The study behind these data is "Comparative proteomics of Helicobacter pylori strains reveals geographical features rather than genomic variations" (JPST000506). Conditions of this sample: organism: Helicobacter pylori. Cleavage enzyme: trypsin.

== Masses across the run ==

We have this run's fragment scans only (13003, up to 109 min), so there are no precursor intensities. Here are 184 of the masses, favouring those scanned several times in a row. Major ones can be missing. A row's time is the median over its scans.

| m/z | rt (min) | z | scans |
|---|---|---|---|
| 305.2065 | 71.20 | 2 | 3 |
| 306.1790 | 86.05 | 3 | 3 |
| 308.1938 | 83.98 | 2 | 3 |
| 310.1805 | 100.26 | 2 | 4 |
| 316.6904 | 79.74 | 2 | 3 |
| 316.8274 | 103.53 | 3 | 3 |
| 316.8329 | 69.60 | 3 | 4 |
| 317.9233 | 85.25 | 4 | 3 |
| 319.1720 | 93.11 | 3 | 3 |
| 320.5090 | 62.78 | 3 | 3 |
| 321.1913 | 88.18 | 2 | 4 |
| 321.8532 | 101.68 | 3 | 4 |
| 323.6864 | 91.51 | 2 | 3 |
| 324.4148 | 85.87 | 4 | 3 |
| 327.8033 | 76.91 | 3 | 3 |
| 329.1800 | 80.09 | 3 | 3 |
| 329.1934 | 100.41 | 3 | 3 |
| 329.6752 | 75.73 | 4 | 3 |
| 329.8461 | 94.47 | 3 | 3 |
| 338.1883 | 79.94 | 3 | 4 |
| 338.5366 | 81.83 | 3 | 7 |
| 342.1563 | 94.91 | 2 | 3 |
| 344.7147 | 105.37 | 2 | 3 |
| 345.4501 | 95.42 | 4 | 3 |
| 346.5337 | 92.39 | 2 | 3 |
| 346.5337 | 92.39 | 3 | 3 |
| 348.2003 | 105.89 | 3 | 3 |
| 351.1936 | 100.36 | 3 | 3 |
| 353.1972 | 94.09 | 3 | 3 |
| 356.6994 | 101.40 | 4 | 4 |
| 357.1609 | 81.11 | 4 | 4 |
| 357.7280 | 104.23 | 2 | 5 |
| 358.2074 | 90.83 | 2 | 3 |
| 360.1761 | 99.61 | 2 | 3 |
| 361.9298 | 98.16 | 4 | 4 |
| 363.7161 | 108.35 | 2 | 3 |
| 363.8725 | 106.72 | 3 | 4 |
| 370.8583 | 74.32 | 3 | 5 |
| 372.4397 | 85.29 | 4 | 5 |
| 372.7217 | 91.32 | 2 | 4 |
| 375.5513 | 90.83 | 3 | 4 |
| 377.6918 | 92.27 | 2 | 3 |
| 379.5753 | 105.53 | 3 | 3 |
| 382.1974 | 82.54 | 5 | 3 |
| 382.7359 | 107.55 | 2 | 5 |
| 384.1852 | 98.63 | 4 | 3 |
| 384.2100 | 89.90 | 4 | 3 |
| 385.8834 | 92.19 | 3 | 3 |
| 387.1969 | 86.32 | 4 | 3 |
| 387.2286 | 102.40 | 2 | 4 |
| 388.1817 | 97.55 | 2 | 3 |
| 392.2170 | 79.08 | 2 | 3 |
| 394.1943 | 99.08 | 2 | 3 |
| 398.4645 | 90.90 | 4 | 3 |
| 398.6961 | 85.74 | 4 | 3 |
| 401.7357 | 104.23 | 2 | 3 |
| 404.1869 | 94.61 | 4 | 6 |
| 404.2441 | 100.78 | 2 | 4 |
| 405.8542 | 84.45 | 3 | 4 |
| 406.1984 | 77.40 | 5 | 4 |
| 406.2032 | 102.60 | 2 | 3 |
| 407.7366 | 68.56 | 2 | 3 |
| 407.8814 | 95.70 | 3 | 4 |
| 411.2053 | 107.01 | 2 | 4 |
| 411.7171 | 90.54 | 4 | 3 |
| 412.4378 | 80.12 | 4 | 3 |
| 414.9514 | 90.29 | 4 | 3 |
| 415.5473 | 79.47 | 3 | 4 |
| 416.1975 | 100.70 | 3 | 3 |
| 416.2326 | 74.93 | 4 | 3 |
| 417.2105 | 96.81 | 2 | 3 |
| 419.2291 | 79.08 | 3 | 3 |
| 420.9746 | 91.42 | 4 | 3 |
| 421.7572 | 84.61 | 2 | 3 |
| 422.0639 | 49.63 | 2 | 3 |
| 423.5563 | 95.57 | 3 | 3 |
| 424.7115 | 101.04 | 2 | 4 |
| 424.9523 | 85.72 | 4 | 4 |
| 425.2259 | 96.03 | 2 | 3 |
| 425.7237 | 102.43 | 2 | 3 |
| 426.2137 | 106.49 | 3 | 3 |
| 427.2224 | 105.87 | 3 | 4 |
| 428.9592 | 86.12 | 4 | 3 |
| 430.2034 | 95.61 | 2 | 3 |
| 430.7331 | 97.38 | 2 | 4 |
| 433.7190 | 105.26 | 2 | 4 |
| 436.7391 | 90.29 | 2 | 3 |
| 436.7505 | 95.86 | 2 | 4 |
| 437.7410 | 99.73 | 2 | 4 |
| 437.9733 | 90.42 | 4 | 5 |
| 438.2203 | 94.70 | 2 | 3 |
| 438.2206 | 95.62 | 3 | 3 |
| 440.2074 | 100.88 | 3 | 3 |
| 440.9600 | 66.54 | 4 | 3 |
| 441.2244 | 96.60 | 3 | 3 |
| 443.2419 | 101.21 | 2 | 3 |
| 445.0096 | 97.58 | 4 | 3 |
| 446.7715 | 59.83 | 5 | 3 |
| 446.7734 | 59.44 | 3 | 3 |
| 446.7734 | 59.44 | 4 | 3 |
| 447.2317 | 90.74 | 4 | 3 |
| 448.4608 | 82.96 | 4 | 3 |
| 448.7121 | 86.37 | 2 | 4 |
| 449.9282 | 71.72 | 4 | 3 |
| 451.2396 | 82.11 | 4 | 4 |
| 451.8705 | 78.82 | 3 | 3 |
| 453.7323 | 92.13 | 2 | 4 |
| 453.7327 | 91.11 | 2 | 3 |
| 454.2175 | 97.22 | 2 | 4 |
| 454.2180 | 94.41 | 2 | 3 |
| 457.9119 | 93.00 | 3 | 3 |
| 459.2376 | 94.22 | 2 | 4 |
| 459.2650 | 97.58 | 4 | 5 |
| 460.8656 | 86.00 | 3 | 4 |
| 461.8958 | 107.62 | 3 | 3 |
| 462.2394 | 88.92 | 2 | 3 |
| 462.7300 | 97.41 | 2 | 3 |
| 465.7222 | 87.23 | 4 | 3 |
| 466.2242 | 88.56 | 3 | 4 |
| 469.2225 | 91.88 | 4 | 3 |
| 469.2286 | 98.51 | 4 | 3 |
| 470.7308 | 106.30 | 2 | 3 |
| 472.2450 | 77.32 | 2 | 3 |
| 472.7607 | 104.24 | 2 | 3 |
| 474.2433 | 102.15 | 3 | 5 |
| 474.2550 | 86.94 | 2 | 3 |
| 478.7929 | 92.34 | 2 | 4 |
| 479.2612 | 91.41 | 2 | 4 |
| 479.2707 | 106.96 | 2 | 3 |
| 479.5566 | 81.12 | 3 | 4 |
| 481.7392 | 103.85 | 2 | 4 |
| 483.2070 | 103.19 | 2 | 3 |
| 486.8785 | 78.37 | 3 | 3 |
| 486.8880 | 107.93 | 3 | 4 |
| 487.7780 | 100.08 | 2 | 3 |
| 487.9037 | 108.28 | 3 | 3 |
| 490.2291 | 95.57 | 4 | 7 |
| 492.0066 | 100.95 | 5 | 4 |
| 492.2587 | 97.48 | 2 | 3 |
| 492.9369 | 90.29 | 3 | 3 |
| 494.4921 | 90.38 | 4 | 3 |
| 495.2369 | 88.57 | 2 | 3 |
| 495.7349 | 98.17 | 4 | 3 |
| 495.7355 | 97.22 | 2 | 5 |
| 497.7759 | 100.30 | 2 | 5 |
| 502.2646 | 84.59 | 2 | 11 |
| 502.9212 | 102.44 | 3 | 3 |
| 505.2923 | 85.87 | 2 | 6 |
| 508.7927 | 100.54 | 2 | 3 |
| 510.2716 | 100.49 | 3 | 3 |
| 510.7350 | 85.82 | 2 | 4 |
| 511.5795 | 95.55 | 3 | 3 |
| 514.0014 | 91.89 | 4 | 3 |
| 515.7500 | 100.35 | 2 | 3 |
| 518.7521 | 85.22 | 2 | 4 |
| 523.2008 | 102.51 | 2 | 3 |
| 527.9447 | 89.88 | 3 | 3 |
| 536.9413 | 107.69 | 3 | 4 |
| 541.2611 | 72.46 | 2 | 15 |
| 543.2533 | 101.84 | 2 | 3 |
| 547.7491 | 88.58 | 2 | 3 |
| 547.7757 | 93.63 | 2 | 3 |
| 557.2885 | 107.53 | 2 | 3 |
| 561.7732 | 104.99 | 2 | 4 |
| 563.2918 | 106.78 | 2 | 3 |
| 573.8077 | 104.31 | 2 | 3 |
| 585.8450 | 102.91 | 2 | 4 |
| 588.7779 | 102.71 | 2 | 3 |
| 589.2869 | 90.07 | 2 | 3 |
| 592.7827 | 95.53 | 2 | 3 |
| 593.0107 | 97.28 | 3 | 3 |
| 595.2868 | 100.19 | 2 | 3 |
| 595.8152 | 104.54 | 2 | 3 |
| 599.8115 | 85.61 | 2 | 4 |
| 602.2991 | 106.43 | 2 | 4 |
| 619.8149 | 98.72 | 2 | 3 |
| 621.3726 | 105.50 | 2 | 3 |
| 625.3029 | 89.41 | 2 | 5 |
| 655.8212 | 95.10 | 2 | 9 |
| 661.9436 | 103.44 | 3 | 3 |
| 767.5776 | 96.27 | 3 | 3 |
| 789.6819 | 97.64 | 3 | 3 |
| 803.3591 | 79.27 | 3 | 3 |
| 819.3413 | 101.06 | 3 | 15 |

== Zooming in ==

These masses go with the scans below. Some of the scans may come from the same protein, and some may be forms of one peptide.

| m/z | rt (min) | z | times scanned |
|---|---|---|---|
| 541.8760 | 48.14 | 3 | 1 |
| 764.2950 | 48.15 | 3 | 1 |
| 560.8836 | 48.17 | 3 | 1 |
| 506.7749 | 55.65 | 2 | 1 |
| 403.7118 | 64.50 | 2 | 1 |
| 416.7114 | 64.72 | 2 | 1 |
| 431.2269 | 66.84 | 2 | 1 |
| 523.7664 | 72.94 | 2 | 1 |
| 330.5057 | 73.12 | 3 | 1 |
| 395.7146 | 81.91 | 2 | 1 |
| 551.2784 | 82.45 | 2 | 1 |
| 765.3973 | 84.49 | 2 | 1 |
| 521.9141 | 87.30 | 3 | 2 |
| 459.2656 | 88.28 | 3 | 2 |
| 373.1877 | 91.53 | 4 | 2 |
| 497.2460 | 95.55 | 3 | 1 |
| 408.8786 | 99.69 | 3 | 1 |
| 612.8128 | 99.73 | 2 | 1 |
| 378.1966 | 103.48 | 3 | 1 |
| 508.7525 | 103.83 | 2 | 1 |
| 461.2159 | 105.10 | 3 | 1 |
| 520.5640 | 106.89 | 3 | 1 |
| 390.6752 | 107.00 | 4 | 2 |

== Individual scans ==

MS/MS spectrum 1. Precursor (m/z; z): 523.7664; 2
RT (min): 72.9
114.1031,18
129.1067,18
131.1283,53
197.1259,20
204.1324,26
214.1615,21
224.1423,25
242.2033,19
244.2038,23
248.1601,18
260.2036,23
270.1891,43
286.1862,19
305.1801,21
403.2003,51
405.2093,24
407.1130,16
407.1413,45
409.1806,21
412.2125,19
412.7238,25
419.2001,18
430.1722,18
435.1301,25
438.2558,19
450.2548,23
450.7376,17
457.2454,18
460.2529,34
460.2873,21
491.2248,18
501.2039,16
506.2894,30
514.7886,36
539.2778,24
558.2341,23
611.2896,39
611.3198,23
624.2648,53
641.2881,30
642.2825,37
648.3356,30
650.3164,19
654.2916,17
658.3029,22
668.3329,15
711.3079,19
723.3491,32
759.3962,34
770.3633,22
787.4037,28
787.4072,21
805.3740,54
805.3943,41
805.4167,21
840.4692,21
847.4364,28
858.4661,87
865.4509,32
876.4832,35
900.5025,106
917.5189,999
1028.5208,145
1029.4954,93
Best candidate: unidentified

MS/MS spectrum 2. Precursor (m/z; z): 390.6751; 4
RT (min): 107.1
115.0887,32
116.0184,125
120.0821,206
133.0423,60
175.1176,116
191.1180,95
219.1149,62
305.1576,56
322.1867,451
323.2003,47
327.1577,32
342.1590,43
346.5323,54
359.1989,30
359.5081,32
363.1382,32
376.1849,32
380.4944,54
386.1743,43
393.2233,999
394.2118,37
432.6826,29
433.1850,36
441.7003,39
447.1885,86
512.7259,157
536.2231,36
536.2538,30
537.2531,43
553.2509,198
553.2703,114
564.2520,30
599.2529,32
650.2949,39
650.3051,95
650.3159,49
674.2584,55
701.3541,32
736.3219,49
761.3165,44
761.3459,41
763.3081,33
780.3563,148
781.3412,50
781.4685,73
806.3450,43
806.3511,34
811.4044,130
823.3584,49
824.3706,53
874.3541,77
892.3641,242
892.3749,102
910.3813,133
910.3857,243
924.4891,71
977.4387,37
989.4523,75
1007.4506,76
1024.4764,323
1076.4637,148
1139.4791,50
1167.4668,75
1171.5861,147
Best candidate: FANEHHSSPC(+57.02)AFR
Certainty: 99%
Competing matches: n/a
From: 1-deoxy-D-xylulose-5-phosphate synthase (dxs, A0A7K1NZ76)
Assigned peaks:
120.0821: F immonium
133.0423: C(cam) immonium
175.1176: y1
191.1180: a2
219.1149: b2
305.1576: a3
322.1867: y2
386.1743: precursor-H2O^4
393.2233: y3
447.1885: b8-NH3^2
536.2231: y4-NH3
553.2509: y4
599.2529: b5
650.3051: y5
736.3219: b6
806.3511: y7-H2O
823.3584: b7
824.3706: y7
892.3749: b8-H2O
910.3813: b8
1007.4506: b9
1167.4668: b10

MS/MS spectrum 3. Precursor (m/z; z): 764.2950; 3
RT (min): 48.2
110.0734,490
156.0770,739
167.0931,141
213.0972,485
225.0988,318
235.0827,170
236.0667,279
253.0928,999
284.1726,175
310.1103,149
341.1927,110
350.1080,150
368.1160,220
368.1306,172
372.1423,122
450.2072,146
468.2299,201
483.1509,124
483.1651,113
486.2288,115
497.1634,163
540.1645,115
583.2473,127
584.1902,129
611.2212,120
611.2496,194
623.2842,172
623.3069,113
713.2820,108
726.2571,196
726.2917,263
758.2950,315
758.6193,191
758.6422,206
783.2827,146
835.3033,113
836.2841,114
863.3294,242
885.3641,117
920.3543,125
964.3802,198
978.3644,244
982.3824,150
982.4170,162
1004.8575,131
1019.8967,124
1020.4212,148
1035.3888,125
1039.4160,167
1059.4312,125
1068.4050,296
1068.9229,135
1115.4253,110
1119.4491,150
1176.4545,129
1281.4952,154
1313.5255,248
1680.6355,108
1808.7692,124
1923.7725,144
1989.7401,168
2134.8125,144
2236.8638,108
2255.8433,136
Best candidate: DHDDKDHDHH(+57.02)DEDHSDKH
Certainty: 35%
Competing matches: DHDDKDHDH(+57.02)HDEDHSDKH - 15%; DHDDKDH(+57.02)DHHDEDHSDKH - 5%
From: DUF1104 domain-containing protein (F7218_05370, A0A7K1P0Q4), if the peptide is right
Assigned peaks, taking the likeliest candidate:
110.0734: H immonium
156.0770: y1
225.0988: a2
235.0827: b2-H2O
253.0928: b2
284.1726: y2
350.1080: b3-H2O
368.1160: b3
483.1509: b4
486.2288: y4
497.1634: internal DEDH
583.2473: a5
611.2496: b5
623.2842: y5
726.2571: b6
758.2950: precursor-H2O^3
758.6193: precursor-NH3^3
863.3294: b7
964.3802: y8-H2O
978.3644: b8
982.3824: y8
1019.8967: y16^2
1068.4050: b17^2
1115.4253: b9
1176.4545: y9
1313.5255: y10
1680.6355: y13
1808.7692: y14
1923.7725: y15

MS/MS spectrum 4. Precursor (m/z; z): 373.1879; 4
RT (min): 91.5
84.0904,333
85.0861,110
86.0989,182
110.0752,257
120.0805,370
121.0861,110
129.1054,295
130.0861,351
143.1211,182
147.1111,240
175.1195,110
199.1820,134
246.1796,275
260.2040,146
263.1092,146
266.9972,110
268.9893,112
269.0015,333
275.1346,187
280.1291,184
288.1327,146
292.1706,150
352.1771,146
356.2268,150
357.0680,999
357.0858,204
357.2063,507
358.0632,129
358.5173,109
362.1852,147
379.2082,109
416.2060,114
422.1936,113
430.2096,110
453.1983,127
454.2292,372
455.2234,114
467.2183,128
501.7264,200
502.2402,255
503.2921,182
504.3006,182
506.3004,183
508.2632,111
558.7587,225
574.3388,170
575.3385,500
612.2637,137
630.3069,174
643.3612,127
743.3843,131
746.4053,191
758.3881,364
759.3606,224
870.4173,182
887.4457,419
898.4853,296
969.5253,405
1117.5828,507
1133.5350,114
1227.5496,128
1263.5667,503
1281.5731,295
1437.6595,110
Best candidate: KYTIHDEN(+0.98)NQVK
Certainty: 55%
Competing matches: KYTIHDENN(+0.98)QVK - 35%
From: Small ribosomal subunit protein uS17 (rpsQ, P66449)
Assigned peaks, taking the likeliest candidate:
86.0989: L/I immonium
130.0861: y1-NH3
147.1111: y1
246.1796: y2
275.1346: b2-NH3
292.1706: b2
357.2063: y3-NH3
501.7264: b8^2
506.3004: b4
558.7587: b9^2
643.3612: b5
758.3881: b6
870.4173: b7-NH3
887.4457: b7
1227.5496: b10-NH3

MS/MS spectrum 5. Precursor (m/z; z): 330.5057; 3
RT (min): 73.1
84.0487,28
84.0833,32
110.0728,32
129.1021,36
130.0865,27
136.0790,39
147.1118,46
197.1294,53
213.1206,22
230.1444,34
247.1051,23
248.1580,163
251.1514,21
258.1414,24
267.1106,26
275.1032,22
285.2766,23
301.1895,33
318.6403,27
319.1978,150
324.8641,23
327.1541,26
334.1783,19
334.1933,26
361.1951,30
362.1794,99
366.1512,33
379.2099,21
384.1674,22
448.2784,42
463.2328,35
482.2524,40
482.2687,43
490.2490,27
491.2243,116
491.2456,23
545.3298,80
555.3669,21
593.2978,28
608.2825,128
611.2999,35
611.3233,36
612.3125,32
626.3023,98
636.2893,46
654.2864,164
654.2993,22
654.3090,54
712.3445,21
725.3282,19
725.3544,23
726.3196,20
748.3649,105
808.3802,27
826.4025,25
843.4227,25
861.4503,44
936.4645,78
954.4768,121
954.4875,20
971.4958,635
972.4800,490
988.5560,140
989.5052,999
Best candidate: QLHEYATK
Certainty: 99%
Competing matches: n/a
From: DUF1104 domain-containing protein (F7218_05370, A0A7K1P0Q4)
Assigned peaks:
110.0728: H immonium
129.1021: y1-H2O
130.0865: y1-NH3
147.1118: y1
248.1580: y2
301.1895: y3-H2O
319.1978: y3
327.1541: b5-H2O^2
361.1951: b3-H2O
362.1794: b3-NH3
379.2099: b3
482.2687: y4
490.2490: b4-H2O
491.2243: b4-NH3
593.2978: y5-H2O
611.2999: y5
654.2864: b5-NH3
725.3282: b6-NH3
748.3649: y6
843.4227: y7-H2O
861.4503: y7
989.5052: precursor

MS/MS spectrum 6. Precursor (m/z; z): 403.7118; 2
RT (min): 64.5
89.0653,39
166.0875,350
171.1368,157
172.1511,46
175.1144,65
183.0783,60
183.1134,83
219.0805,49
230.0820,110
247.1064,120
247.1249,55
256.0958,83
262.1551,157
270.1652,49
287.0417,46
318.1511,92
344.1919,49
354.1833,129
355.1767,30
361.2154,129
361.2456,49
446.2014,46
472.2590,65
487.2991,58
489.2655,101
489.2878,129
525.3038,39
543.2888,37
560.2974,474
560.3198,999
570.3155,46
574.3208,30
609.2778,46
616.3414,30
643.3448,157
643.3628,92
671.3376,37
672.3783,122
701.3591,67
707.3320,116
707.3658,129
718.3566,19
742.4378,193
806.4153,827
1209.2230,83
Best candidate: VM(+15.99)AQVSR
Certainty: 99%
Competing matches: n/a
From: Neuraminyllactose-binding hemagglutinin (F7218_05985, A0A7K1P149)
Assigned peaks:
183.1134: b2-CH4SO
247.1064: b2
262.1551: y2
318.1511: b3
344.1919: y3-NH3
354.1833: y6^2
361.2154: y3
446.2014: b4
472.2590: y4-NH3
489.2878: y4
543.2888: y5-NH3
560.3198: y5
707.3658: y6

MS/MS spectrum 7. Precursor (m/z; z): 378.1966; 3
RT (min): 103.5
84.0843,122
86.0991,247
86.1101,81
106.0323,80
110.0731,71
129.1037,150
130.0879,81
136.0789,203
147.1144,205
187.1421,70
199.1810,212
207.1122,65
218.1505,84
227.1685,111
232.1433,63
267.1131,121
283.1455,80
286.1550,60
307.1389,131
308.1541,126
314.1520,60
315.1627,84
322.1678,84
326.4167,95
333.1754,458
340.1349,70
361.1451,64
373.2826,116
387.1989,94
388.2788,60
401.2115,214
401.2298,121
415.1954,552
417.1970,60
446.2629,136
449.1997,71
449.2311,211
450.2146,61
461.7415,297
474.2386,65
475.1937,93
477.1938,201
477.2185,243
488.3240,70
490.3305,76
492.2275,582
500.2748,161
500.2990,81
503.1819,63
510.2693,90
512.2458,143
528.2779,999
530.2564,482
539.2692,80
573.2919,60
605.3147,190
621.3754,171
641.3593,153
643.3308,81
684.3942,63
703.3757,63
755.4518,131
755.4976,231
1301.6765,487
Best candidate: REEILNAC(+57.02)K
Certainty: 99%
Competing matches: n/a
From: site-specific DNA-methyltransferase (adenine-specific) (HGK51_07335, A0ABD7CEN4)
Assigned peaks:
86.0991: L/I immonium
129.1037: y1-H2O
130.0879: y1-NH3
147.1144: y1
286.1550: b2
307.1389: y2
387.1989: a3
415.1954: b3
475.1937: y4-NH3
492.2275: y4
510.2693: b4-H2O
528.2779: b4
605.3147: y5
641.3593: b5

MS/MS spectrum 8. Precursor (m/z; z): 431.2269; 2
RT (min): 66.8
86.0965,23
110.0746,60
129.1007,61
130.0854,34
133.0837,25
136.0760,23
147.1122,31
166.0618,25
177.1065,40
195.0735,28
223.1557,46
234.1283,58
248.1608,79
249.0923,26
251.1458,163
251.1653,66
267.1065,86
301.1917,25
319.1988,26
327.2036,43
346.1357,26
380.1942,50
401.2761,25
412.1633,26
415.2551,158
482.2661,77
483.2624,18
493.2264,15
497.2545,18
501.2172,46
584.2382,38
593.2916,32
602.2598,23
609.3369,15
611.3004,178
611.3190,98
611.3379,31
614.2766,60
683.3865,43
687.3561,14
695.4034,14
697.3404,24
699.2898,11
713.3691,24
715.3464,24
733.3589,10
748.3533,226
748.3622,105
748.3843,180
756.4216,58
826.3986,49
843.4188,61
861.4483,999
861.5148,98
Against scan 5, the neutral mass is about 128.06 Da lighter. Shared peaks include that scan's y1, y2, y3, y4, y5 and y6.
Best candidate: LHEYATK
Certainty: 99%
Competing matches: n/a
From: DUF1104 domain-containing protein (F7218_05370, A0A7K1P0Q4)
Assigned peaks:
86.0965: L/I immonium
129.1007: y1-H2O
130.0854: y1-NH3
136.0760: Y immonium
147.1122: y1
223.1557: a2
248.1608: y2
251.1458: b2
301.1917: y3-H2O
319.1988: y3
380.1942: b3
482.2661: y4
593.2916: y5-H2O
611.3004: y5
697.3404: b6-H2O
715.3464: b6
748.3622: y6
861.4483: precursor

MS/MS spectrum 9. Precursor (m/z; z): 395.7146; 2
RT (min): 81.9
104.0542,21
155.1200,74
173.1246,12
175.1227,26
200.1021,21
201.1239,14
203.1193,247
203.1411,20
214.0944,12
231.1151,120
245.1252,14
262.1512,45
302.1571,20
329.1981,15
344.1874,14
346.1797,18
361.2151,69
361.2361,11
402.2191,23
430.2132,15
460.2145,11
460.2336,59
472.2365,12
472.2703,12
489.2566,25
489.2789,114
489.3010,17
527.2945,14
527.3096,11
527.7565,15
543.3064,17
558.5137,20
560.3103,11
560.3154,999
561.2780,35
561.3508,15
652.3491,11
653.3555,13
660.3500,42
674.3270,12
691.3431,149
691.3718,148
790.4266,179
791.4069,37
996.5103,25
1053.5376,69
Against scan 6, the neutral mass is about 15.99 Da lighter. Recurring here: scan 6's y2, y3, y4 and y5. Shifted by that mass, divided by the ion's charge: that scan's b2 to 231.1151, b3 to 302.1571, b4 to 430.2132, y6^2 to 346.1797.
Best candidate: VMAQVSR
Certainty: 98%
Competing matches: n/a
From: Neuraminyllactose-binding hemagglutinin (F7218_05985, A0A7K1P149)
Assigned peaks:
104.0542: M immonium
200.1021: internal AQ
203.1193: a2
231.1151: b2
245.1252: y2-NH3
262.1512: y2
302.1571: b3
344.1874: y3-NH3
346.1797: y6^2
361.2151: y3
402.2191: a4
430.2132: b4
489.2789: y4
560.3154: y5
674.3270: y6-NH3
691.3431: y6
790.4266: precursor

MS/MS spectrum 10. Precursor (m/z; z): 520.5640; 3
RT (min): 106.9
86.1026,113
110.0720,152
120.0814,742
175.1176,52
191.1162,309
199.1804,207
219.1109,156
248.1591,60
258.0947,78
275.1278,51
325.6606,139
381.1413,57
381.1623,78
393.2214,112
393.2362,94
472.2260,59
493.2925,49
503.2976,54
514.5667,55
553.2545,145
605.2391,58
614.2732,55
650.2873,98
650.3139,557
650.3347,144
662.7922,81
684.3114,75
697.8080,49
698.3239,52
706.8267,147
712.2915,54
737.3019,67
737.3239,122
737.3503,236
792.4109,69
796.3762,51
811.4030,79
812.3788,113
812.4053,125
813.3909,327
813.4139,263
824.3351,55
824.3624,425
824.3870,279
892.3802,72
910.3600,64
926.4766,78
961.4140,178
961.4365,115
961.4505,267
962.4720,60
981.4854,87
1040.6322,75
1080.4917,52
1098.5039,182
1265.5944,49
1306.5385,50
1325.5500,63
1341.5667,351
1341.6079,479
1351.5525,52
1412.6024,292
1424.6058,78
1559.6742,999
Same neutral mass as scan 2, in a different charge state and at about the same time. The peaks in common include that scan's b2, y1, y3, y4, y5 and y7.
Best candidate: FANEHHSSPC(+57.02)AFR
Certainty: 99%
Competing matches: n/a
From: 1-deoxy-D-xylulose-5-phosphate synthase (dxs, A0A7K1NZ76)
Assigned peaks:
110.0720: H immonium
120.0814: F immonium
175.1176: y1
191.1162: a2
219.1109: b2
325.6606: y5^2
393.2214: y3
514.5667: precursor-H2O^3
553.2545: y4
614.2732: y10^2
650.3139: y5
697.8080: y12-H2O^2
737.3503: y6
824.3624: y7
892.3802: b8-H2O
961.4365: y8
1080.4917: y9-H2O
1098.5039: y9
1341.5667: y11
1412.6024: y12
1559.6742: precursor

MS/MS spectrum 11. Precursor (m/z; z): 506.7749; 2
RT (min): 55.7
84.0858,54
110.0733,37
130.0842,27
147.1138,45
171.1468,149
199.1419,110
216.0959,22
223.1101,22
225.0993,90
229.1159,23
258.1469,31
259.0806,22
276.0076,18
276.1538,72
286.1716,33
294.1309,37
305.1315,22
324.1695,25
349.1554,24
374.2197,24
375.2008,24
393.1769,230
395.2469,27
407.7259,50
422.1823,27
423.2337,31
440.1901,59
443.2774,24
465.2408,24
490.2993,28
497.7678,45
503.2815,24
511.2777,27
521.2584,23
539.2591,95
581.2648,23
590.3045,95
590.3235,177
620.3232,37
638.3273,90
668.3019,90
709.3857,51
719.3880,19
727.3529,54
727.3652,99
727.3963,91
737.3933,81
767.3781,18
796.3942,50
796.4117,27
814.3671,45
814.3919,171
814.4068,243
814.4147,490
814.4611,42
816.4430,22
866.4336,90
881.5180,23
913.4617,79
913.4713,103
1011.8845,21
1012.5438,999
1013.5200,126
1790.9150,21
Best candidate: VVSHSQVEK
Certainty: 99%
Competing matches: n/a
From: a variant or close relative of Translation initiation factor IF-2 (infB, P55972)
Assigned peaks:
110.0733: H immonium
130.0842: y1-NH3
147.1138: y1
171.1468: a2
199.1419: b2
258.1469: y2-H2O
276.1538: y2
286.1716: b3
423.2337: b4
440.1901: internal SHSQ
497.7678: precursor-H2O^2
503.2815: y4
590.3235: y5
620.3232: b6-H2O
638.3273: b6
719.3880: b7-H2O
727.3652: y6
737.3933: b7
796.3942: y7-H2O
814.4068: y7
866.4336: b8
913.4713: y8
1012.5438: precursor

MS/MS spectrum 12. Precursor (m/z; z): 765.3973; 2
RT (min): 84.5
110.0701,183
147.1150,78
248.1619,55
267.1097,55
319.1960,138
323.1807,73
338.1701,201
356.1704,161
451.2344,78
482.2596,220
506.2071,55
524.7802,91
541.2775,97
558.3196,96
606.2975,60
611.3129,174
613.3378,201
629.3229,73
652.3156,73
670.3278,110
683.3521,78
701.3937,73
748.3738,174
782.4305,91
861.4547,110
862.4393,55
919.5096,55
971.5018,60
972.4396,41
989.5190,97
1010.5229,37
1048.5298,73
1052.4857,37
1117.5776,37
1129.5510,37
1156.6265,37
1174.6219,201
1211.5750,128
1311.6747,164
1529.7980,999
Compared with scan 5, this peptide measures about 540.28 Da heavier. The peaks in common include scan 5's y1, y2, y3, y4, y5, y6 and y7.
Best candidate: AFHK(+57.02)QLHEYATK
Certainty: 90%
Competing matches: n/a
From: DUF1104 domain-containing protein (F7218_05370, A0A7K1P0Q4)
Assigned peaks:
110.0701: H immonium
147.1150: y1
248.1619: y2
267.1097: internal HE
319.1960: y3
323.1807: internal HK(+57.02)
356.1704: b3
451.2344: b7-H2O^2
482.2596: y4
524.7802: b8^2
541.2775: b4
606.2975: b9^2
611.3129: y5
652.3156: b5-NH3
683.3521: b11-H2O^2
748.3738: y6
782.4305: b6
861.4547: y7
971.5018: y8-H2O
989.5190: y8
1048.5298: b8
1156.6265: y9-H2O
1174.6219: y9
1211.5750: b9
1311.6747: y10

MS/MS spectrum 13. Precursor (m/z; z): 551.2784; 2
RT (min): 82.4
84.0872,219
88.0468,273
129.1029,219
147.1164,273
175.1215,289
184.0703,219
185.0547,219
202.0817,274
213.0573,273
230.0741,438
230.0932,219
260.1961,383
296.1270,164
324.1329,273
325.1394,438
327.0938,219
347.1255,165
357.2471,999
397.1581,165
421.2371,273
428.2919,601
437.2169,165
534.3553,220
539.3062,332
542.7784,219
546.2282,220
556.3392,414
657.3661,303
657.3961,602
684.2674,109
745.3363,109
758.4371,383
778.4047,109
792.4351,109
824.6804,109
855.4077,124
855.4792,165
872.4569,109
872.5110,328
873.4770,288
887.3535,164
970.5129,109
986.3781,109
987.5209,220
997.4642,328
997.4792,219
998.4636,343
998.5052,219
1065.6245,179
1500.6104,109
Best candidate: NDNTTQAPLK
Certainty: 99%
Competing matches: n/a
From: a variant or close relative of Outer membrane protein (BIZ48_06980, A0A1Q9JBZ5)
Assigned peaks:
129.1029: y1-H2O
202.0817: a2
230.0741: b2
260.1961: y2
327.0938: b3-NH3
357.2471: y3
428.2919: y4
556.3392: y5
657.3961: y6
758.4371: y7
987.5209: y9

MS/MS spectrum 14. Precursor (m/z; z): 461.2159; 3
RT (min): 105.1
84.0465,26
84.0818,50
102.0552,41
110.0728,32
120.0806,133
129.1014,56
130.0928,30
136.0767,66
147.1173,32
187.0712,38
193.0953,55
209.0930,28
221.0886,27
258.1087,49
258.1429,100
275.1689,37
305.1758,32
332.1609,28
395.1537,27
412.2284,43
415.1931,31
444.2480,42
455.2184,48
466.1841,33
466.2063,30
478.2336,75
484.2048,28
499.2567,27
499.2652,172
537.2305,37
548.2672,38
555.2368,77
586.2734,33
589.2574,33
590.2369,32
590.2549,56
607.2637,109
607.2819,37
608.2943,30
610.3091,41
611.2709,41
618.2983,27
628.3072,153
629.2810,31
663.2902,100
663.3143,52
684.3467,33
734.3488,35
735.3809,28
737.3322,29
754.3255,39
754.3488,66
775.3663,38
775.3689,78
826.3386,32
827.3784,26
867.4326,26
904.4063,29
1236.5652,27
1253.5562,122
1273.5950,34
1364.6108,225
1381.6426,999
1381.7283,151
Best candidate: KGYEEFESHQK
Certainty: 99%
Competing matches: n/a
From: 7-cyano-7-deazaguanine synthase (queC, A0A086RTZ9)
Assigned peaks:
84.0818: K-NH3 immonium
102.0552: E immonium
110.0728: H immonium
120.0806: F immonium
129.1014: y1-H2O
136.0767: Y immonium
258.1429: y2-NH3
275.1689: y2
332.1609: b3-NH3
412.2284: y3
455.2184: precursor-H2O^3
478.2336: b4
499.2652: y4
589.2574: b5-H2O
590.2369: b5-NH3
590.2549: y9-NH3^2
607.2637: b5
611.2709: y5-NH3
628.3072: y5
754.3488: b6
775.3689: y6
904.4063: y7
1253.5562: y10
1381.6426: precursor
Probably mixed in: EPGEAAYDNEGTK [z=3] - b5 484.2048, y5 548.2672, b6 555.2368, y6 663.2902

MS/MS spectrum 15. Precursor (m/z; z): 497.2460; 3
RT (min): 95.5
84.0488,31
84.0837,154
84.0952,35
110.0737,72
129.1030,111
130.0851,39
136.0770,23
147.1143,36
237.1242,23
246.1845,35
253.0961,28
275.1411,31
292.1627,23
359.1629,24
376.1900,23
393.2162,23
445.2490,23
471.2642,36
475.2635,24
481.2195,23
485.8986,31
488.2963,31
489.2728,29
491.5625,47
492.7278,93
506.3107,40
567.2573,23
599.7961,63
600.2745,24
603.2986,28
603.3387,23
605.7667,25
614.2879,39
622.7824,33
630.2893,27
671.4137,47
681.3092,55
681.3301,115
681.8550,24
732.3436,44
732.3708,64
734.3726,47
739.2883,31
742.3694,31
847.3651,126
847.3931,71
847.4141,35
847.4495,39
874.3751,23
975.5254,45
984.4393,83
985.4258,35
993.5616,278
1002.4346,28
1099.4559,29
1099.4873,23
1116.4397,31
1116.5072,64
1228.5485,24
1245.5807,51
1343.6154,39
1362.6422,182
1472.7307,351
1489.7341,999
Best candidate: KYTIHDENN(+0.98)QVK
Certainty: 65%
Competing matches: KYTIHDEN(+0.98)NQVK - 35%
From: Small ribosomal subunit protein uS17 (rpsQ, P66449)
Assigned peaks, taking the likeliest candidate:
110.0737: H immonium
129.1030: y1-H2O
130.0851: y1-NH3
136.0770: Y immonium
147.1143: y1
246.1845: y2
275.1411: b2-NH3
292.1627: b2
376.1900: b3-NH3
393.2162: b3
471.2642: y4-H2O
488.2963: b4-H2O
489.2728: y4
492.7278: y8^2
506.3107: b4
599.7961: y10^2
622.7824: b10^2
681.3301: y11^2
732.3436: y6
847.3931: y7
984.4393: y8
1099.4559: b9-NH3
1116.5072: b9
1343.6154: b11
1489.7341: precursor

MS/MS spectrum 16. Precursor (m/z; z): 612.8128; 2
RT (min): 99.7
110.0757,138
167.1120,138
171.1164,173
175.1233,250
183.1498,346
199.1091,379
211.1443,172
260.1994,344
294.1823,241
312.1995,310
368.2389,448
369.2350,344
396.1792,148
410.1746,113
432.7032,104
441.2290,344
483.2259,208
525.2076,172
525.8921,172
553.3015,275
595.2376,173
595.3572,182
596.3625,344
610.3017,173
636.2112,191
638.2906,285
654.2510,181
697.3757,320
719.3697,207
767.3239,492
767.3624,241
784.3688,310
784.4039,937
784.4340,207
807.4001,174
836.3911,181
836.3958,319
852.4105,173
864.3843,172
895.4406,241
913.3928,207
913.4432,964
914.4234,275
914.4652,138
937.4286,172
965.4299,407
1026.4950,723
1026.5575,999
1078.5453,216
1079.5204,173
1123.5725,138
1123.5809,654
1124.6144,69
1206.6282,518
Best candidate: TPLESNGHEIK
Certainty: 99%
Competing matches: n/a
From: site-specific DNA-methyltransferase (adenine-specific) (HGK51_07335, A0ABD7CEN4)
Assigned peaks:
171.1164: a2
199.1091: b2
260.1994: y2
294.1823: b3-H2O
312.1995: b3
441.2290: b4
483.2259: b9^2
697.3757: y6
767.3624: y7-NH3
784.4039: y7
836.3911: b8
895.4406: y8-H2O
913.4432: y8
965.4299: b9
1123.5725: y10

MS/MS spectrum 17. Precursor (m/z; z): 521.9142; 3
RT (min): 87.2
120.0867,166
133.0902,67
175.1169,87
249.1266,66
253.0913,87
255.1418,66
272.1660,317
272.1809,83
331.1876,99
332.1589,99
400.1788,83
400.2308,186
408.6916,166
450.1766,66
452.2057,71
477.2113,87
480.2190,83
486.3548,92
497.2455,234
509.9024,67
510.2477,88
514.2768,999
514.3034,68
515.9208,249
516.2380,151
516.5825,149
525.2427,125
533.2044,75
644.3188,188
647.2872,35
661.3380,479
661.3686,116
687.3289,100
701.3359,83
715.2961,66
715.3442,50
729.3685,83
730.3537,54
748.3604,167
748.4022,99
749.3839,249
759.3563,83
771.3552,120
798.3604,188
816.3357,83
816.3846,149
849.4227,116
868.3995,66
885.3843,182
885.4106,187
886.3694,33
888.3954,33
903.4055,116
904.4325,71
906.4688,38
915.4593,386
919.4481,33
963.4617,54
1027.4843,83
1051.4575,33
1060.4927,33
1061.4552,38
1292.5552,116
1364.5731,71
Best candidate: (+57.02)-YKHDGGTSFNQPR
Certainty: 70%
Competing matches: n/a
From: TonB-dependent receptor (F7218_02900, A0A7K1P045), if the peptide is right
Assigned peaks:
175.1169: y1
249.1266: y4-NH3^2
253.0913: internal HD
255.1418: y2-NH3
332.1589: b2-NH3
400.1788: b7-NH3^2
400.2308: y3
408.6916: b7^2
452.2057: b8^2
477.2113: internal SFNQ
497.2455: y4-NH3
514.2768: y4
515.9208: precursor-H2O^3
516.2380: precursor-NH3^3
644.3188: y5-NH3
661.3380: y5
730.3537: y6-H2O
748.3604: y6
798.3604: b7-H2O
849.4227: y7
885.3843: b8-H2O
886.3694: b8-NH3
903.4055: b8
963.4617: y9
1060.4927: y10-H2O
1061.4552: y10-NH3
1292.5552: b11

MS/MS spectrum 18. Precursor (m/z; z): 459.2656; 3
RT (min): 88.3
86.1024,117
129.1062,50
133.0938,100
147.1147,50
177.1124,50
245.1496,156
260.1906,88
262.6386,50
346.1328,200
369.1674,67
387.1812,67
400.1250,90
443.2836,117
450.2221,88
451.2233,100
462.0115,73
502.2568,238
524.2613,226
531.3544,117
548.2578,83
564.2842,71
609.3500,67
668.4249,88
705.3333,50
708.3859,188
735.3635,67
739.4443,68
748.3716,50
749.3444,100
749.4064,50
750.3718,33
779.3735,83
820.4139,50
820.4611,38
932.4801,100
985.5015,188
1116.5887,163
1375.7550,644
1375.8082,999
Best candidate: TREHLAHSAILK
Certainty: 99%
Competing matches: n/a
From: Copper-transporting ATPase (AM496_01900, A0ABD4B6E9)
Assigned peaks:
147.1147: y1
262.6386: b4^2
502.2568: b9^2
524.2613: b4
531.3544: y5
668.4249: y6
708.3859: b6
739.4443: y7
932.4801: b8
985.5015: b9-H2O
1116.5887: b10

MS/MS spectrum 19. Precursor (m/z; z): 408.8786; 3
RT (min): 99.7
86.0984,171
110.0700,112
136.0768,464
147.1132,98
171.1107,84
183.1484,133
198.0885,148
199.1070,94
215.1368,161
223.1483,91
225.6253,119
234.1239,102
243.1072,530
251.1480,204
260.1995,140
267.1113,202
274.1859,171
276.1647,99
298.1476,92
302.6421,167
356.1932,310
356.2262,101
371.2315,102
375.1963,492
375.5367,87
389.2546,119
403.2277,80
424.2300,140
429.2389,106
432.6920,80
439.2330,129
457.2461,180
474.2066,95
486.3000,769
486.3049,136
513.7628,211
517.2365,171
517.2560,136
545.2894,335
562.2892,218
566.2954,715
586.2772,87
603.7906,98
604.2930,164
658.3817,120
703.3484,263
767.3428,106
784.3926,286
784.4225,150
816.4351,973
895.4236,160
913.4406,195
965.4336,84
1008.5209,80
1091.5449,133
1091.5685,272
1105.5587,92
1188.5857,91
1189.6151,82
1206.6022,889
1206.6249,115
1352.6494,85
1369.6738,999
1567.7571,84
The same neutral mass as scan 16, in a different charge state and at about the same time. Recurring here: that scan's b2, b9, y2, y7 and y8.
Best candidate: TPLESNGHEIK
Certainty: 99%
Competing matches: n/a
From: site-specific DNA-methyltransferase (adenine-specific) (HGK51_07335, A0ABD7CEN4)
Assigned peaks:
86.0984: L/I immonium
110.0700: H immonium
147.1132: y1
171.1107: a2
199.1070: b2
260.1995: y2
371.2315: y3-H2O
375.1963: y10^3
474.2066: b9-H2O^2
513.7628: y9^2
562.2892: y10^2
566.2954: y5-NH3
784.3926: y7
895.4236: y8-H2O
913.4406: y8
965.4336: b9
1008.5209: y9-H2O
1105.5587: y10-H2O

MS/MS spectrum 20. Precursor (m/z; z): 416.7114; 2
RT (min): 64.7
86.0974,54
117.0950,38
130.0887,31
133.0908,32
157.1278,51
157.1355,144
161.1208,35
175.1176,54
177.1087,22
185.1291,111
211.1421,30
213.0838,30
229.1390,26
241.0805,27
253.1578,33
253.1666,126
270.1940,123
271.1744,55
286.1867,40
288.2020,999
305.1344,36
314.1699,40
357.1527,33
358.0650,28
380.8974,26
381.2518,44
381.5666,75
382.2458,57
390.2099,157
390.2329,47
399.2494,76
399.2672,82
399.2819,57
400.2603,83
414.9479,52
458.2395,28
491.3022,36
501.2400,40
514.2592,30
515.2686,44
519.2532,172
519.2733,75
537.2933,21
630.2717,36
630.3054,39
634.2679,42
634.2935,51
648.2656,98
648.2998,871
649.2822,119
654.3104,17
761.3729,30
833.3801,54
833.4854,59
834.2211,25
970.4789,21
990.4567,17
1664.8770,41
Best candidate: AIEEGSAR
Certainty: 98%
Competing matches: n/a
From: Translation initiation factor IF-2 (infB, P55972)
Assigned peaks:
86.0974: L/I immonium
157.1355: a2
175.1176: y1
185.1291: b2
314.1699: b3
390.2099: y4
501.2400: y5-H2O
519.2532: y5
630.2717: y6-H2O
648.2998: y6
761.3729: y7

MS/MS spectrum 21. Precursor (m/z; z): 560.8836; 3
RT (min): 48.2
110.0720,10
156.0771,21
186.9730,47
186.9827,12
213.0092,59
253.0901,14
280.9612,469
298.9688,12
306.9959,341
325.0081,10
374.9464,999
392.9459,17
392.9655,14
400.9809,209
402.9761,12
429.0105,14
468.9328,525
Best candidate: no confident match

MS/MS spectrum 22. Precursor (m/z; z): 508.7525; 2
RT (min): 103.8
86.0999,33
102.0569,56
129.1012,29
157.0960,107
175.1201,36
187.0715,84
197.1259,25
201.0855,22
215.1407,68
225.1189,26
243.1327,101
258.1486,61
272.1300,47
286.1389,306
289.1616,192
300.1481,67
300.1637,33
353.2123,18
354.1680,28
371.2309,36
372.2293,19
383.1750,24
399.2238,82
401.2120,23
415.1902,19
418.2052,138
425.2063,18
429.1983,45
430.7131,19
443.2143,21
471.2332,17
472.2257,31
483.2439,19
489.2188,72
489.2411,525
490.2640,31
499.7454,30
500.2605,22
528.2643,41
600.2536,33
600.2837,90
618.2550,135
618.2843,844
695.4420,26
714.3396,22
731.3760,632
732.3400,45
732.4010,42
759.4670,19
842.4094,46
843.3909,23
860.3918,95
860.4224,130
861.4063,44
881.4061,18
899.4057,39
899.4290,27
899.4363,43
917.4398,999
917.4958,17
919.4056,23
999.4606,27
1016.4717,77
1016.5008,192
Best candidate: VGELEAENR
Certainty: 99%
Competing matches: n/a
From: Uncharacterized protein (F7218_07040, A0A1Q2PQR5)
Assigned peaks:
129.1012: a2
157.0960: b2
175.1201: y1
187.0715: internal GE
201.0855: internal EA
215.1407: internal EL-CO
243.1327: internal EL
258.1486: a3
272.1300: y2-NH3
286.1389: b3
289.1616: y2
371.2309: a4
399.2238: b4
418.2052: y3
429.1983: internal GELE
430.7131: y7^2
443.2143: internal ELEA
471.2332: y4-H2O
489.2411: y4
499.7454: precursor-H2O^2
528.2643: b5
600.2837: y5-H2O
618.2843: y5
714.3396: y6-NH3
731.3760: y6
842.4094: y7-H2O
843.3909: y7-NH3
860.4224: y7
899.4290: y8-H2O
917.4398: y8
1016.5008: precursor

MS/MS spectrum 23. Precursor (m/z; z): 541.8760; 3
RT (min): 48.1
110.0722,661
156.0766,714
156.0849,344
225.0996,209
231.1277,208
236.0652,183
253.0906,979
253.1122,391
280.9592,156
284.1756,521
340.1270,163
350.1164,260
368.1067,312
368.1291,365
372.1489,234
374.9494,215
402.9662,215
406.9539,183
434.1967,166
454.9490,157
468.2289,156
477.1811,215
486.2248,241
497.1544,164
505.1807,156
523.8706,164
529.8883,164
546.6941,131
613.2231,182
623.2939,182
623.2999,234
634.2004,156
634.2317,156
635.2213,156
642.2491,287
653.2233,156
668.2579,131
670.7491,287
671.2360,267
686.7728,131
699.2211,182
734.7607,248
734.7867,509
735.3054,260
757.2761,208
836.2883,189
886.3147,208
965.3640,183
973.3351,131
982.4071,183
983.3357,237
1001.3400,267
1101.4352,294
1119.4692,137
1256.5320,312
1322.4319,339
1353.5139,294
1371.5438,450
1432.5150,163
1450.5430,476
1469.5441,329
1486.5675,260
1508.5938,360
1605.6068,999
Best candidate: DHDHHDEDHSDKH
Certainty: 99%
Competing matches: n/a
From: DUF1104 domain-containing protein (F7218_05370, A0A7K1P0Q4)
Assigned peaks:
110.0722: H immonium
156.0766: y1
225.0996: a2
253.0906: b2
284.1756: y2
340.1270: a3
350.1164: b3-H2O
368.1291: b3
468.2289: y4-H2O
486.2248: y4
505.1807: b4
613.2231: b10^2
623.2939: y5
642.2491: b5
734.7867: b12^2
757.2761: b6
886.3147: b7
965.3640: y8-NH3
982.4071: y8
983.3357: b8-H2O
1001.3400: b8
1101.4352: y9-H2O
1119.4692: y9
1256.5320: y10
1322.4319: b11-H2O
1353.5139: y11-H2O
1371.5438: y11
1450.5430: b12-H2O
1508.5938: y12

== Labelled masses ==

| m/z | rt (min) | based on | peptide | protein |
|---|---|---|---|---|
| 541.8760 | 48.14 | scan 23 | DHDHHDEDHSDKH | DUF1104 domain-containing protein (A0A7K1P0Q4) |
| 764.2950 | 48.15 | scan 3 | DHDDKDHDHH(+57.02)DEDHSDKH (only a guess) | DUF1104 domain-containing protein (A0A7K1P0Q4), if the peptide is right |
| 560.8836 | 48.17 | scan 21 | unknown | - |
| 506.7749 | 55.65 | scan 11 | VVSHSQVEK | a variant or close relative of infB |
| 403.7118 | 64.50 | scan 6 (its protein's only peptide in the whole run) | VM(+15.99)AQVSR | Neuraminyllactose-binding hemagglutinin (A0A7K1P149) (rests on one peptide) |
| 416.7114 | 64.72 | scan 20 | AIEEGSAR | infB |
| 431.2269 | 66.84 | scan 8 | LHEYATK | DUF1104 domain-containing protein (A0A7K1P0Q4) |
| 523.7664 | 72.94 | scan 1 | unknown | - |
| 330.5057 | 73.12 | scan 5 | QLHEYATK | DUF1104 domain-containing protein (A0A7K1P0Q4) |
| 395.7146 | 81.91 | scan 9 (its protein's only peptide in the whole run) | VMAQVSR | Neuraminyllactose-binding hemagglutinin (A0A7K1P149) (rests on one peptide) |
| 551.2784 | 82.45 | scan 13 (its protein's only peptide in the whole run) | NDNTTQAPLK | a variant or close relative of Outer membrane protein (A0A1Q9JBZ5) (rests on one peptide) |
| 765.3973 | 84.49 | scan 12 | AFHK(+57.02)QLHEYATK | DUF1104 domain-containing protein (A0A7K1P0Q4) |
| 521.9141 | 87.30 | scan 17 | (+57.02)-YKHDGGTSFNQPR (uncertain) | TonB-dependent receptor (A0A7K1P045), if the peptide is right |
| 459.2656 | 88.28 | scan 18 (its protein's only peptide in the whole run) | TREHLAHSAILK | Copper-transporting ATPase (A0ABD4B6E9) (rests on one peptide) |
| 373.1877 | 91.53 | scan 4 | KYTIHDEN(+0.98)NQVK (site uncertain) | rpsQ |
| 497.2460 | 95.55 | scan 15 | KYTIHDENN(+0.98)QVK (site uncertain) | rpsQ |
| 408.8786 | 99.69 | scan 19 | TPLESNGHEIK | site-specific DNA-methyltransferase (adenine-specific) (A0ABD7CEN4) |
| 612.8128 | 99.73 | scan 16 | TPLESNGHEIK | site-specific DNA-methyltransferase (adenine-specific) (A0ABD7CEN4) |
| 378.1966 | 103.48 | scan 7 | REEILNAC(+57.02)K | site-specific DNA-methyltransferase (adenine-specific) (A0ABD7CEN4) |
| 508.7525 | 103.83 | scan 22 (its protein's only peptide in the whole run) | VGELEAENR | Uncharacterized protein (A0A1Q2PQR5) (rests on one peptide) |
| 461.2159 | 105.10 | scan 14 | KGYEEFESHQK | queC |
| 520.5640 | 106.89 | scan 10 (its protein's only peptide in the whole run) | FANEHHSSPC(+57.02)AFR | dxs (rests on one peptide) |
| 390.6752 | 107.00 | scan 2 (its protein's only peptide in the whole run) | FANEHHSSPC(+57.02)AFR | dxs (rests on one peptide) |

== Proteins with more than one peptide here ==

- Scans 5, 8, 12 and 23: 4 peptides of DUF1104 domain-containing protein (F7218_05370, A0A7K1P0Q4). These scans cover residues 64-75 and 144-156 of its 156 residues. Scan 3 may belong here too.
- Scans 7, 16 and 19: 2 peptides of site-specific DNA-methyltransferase (adenine-specific) (HGK51_07335, A0ABD7CEN4). These scans cover residues 351-361 and 1040-1048 of its 1284 residues.
- Scans 11 and 20: 2 peptides of Translation initiation factor IF-2 (infB, P55972) or of its close relatives.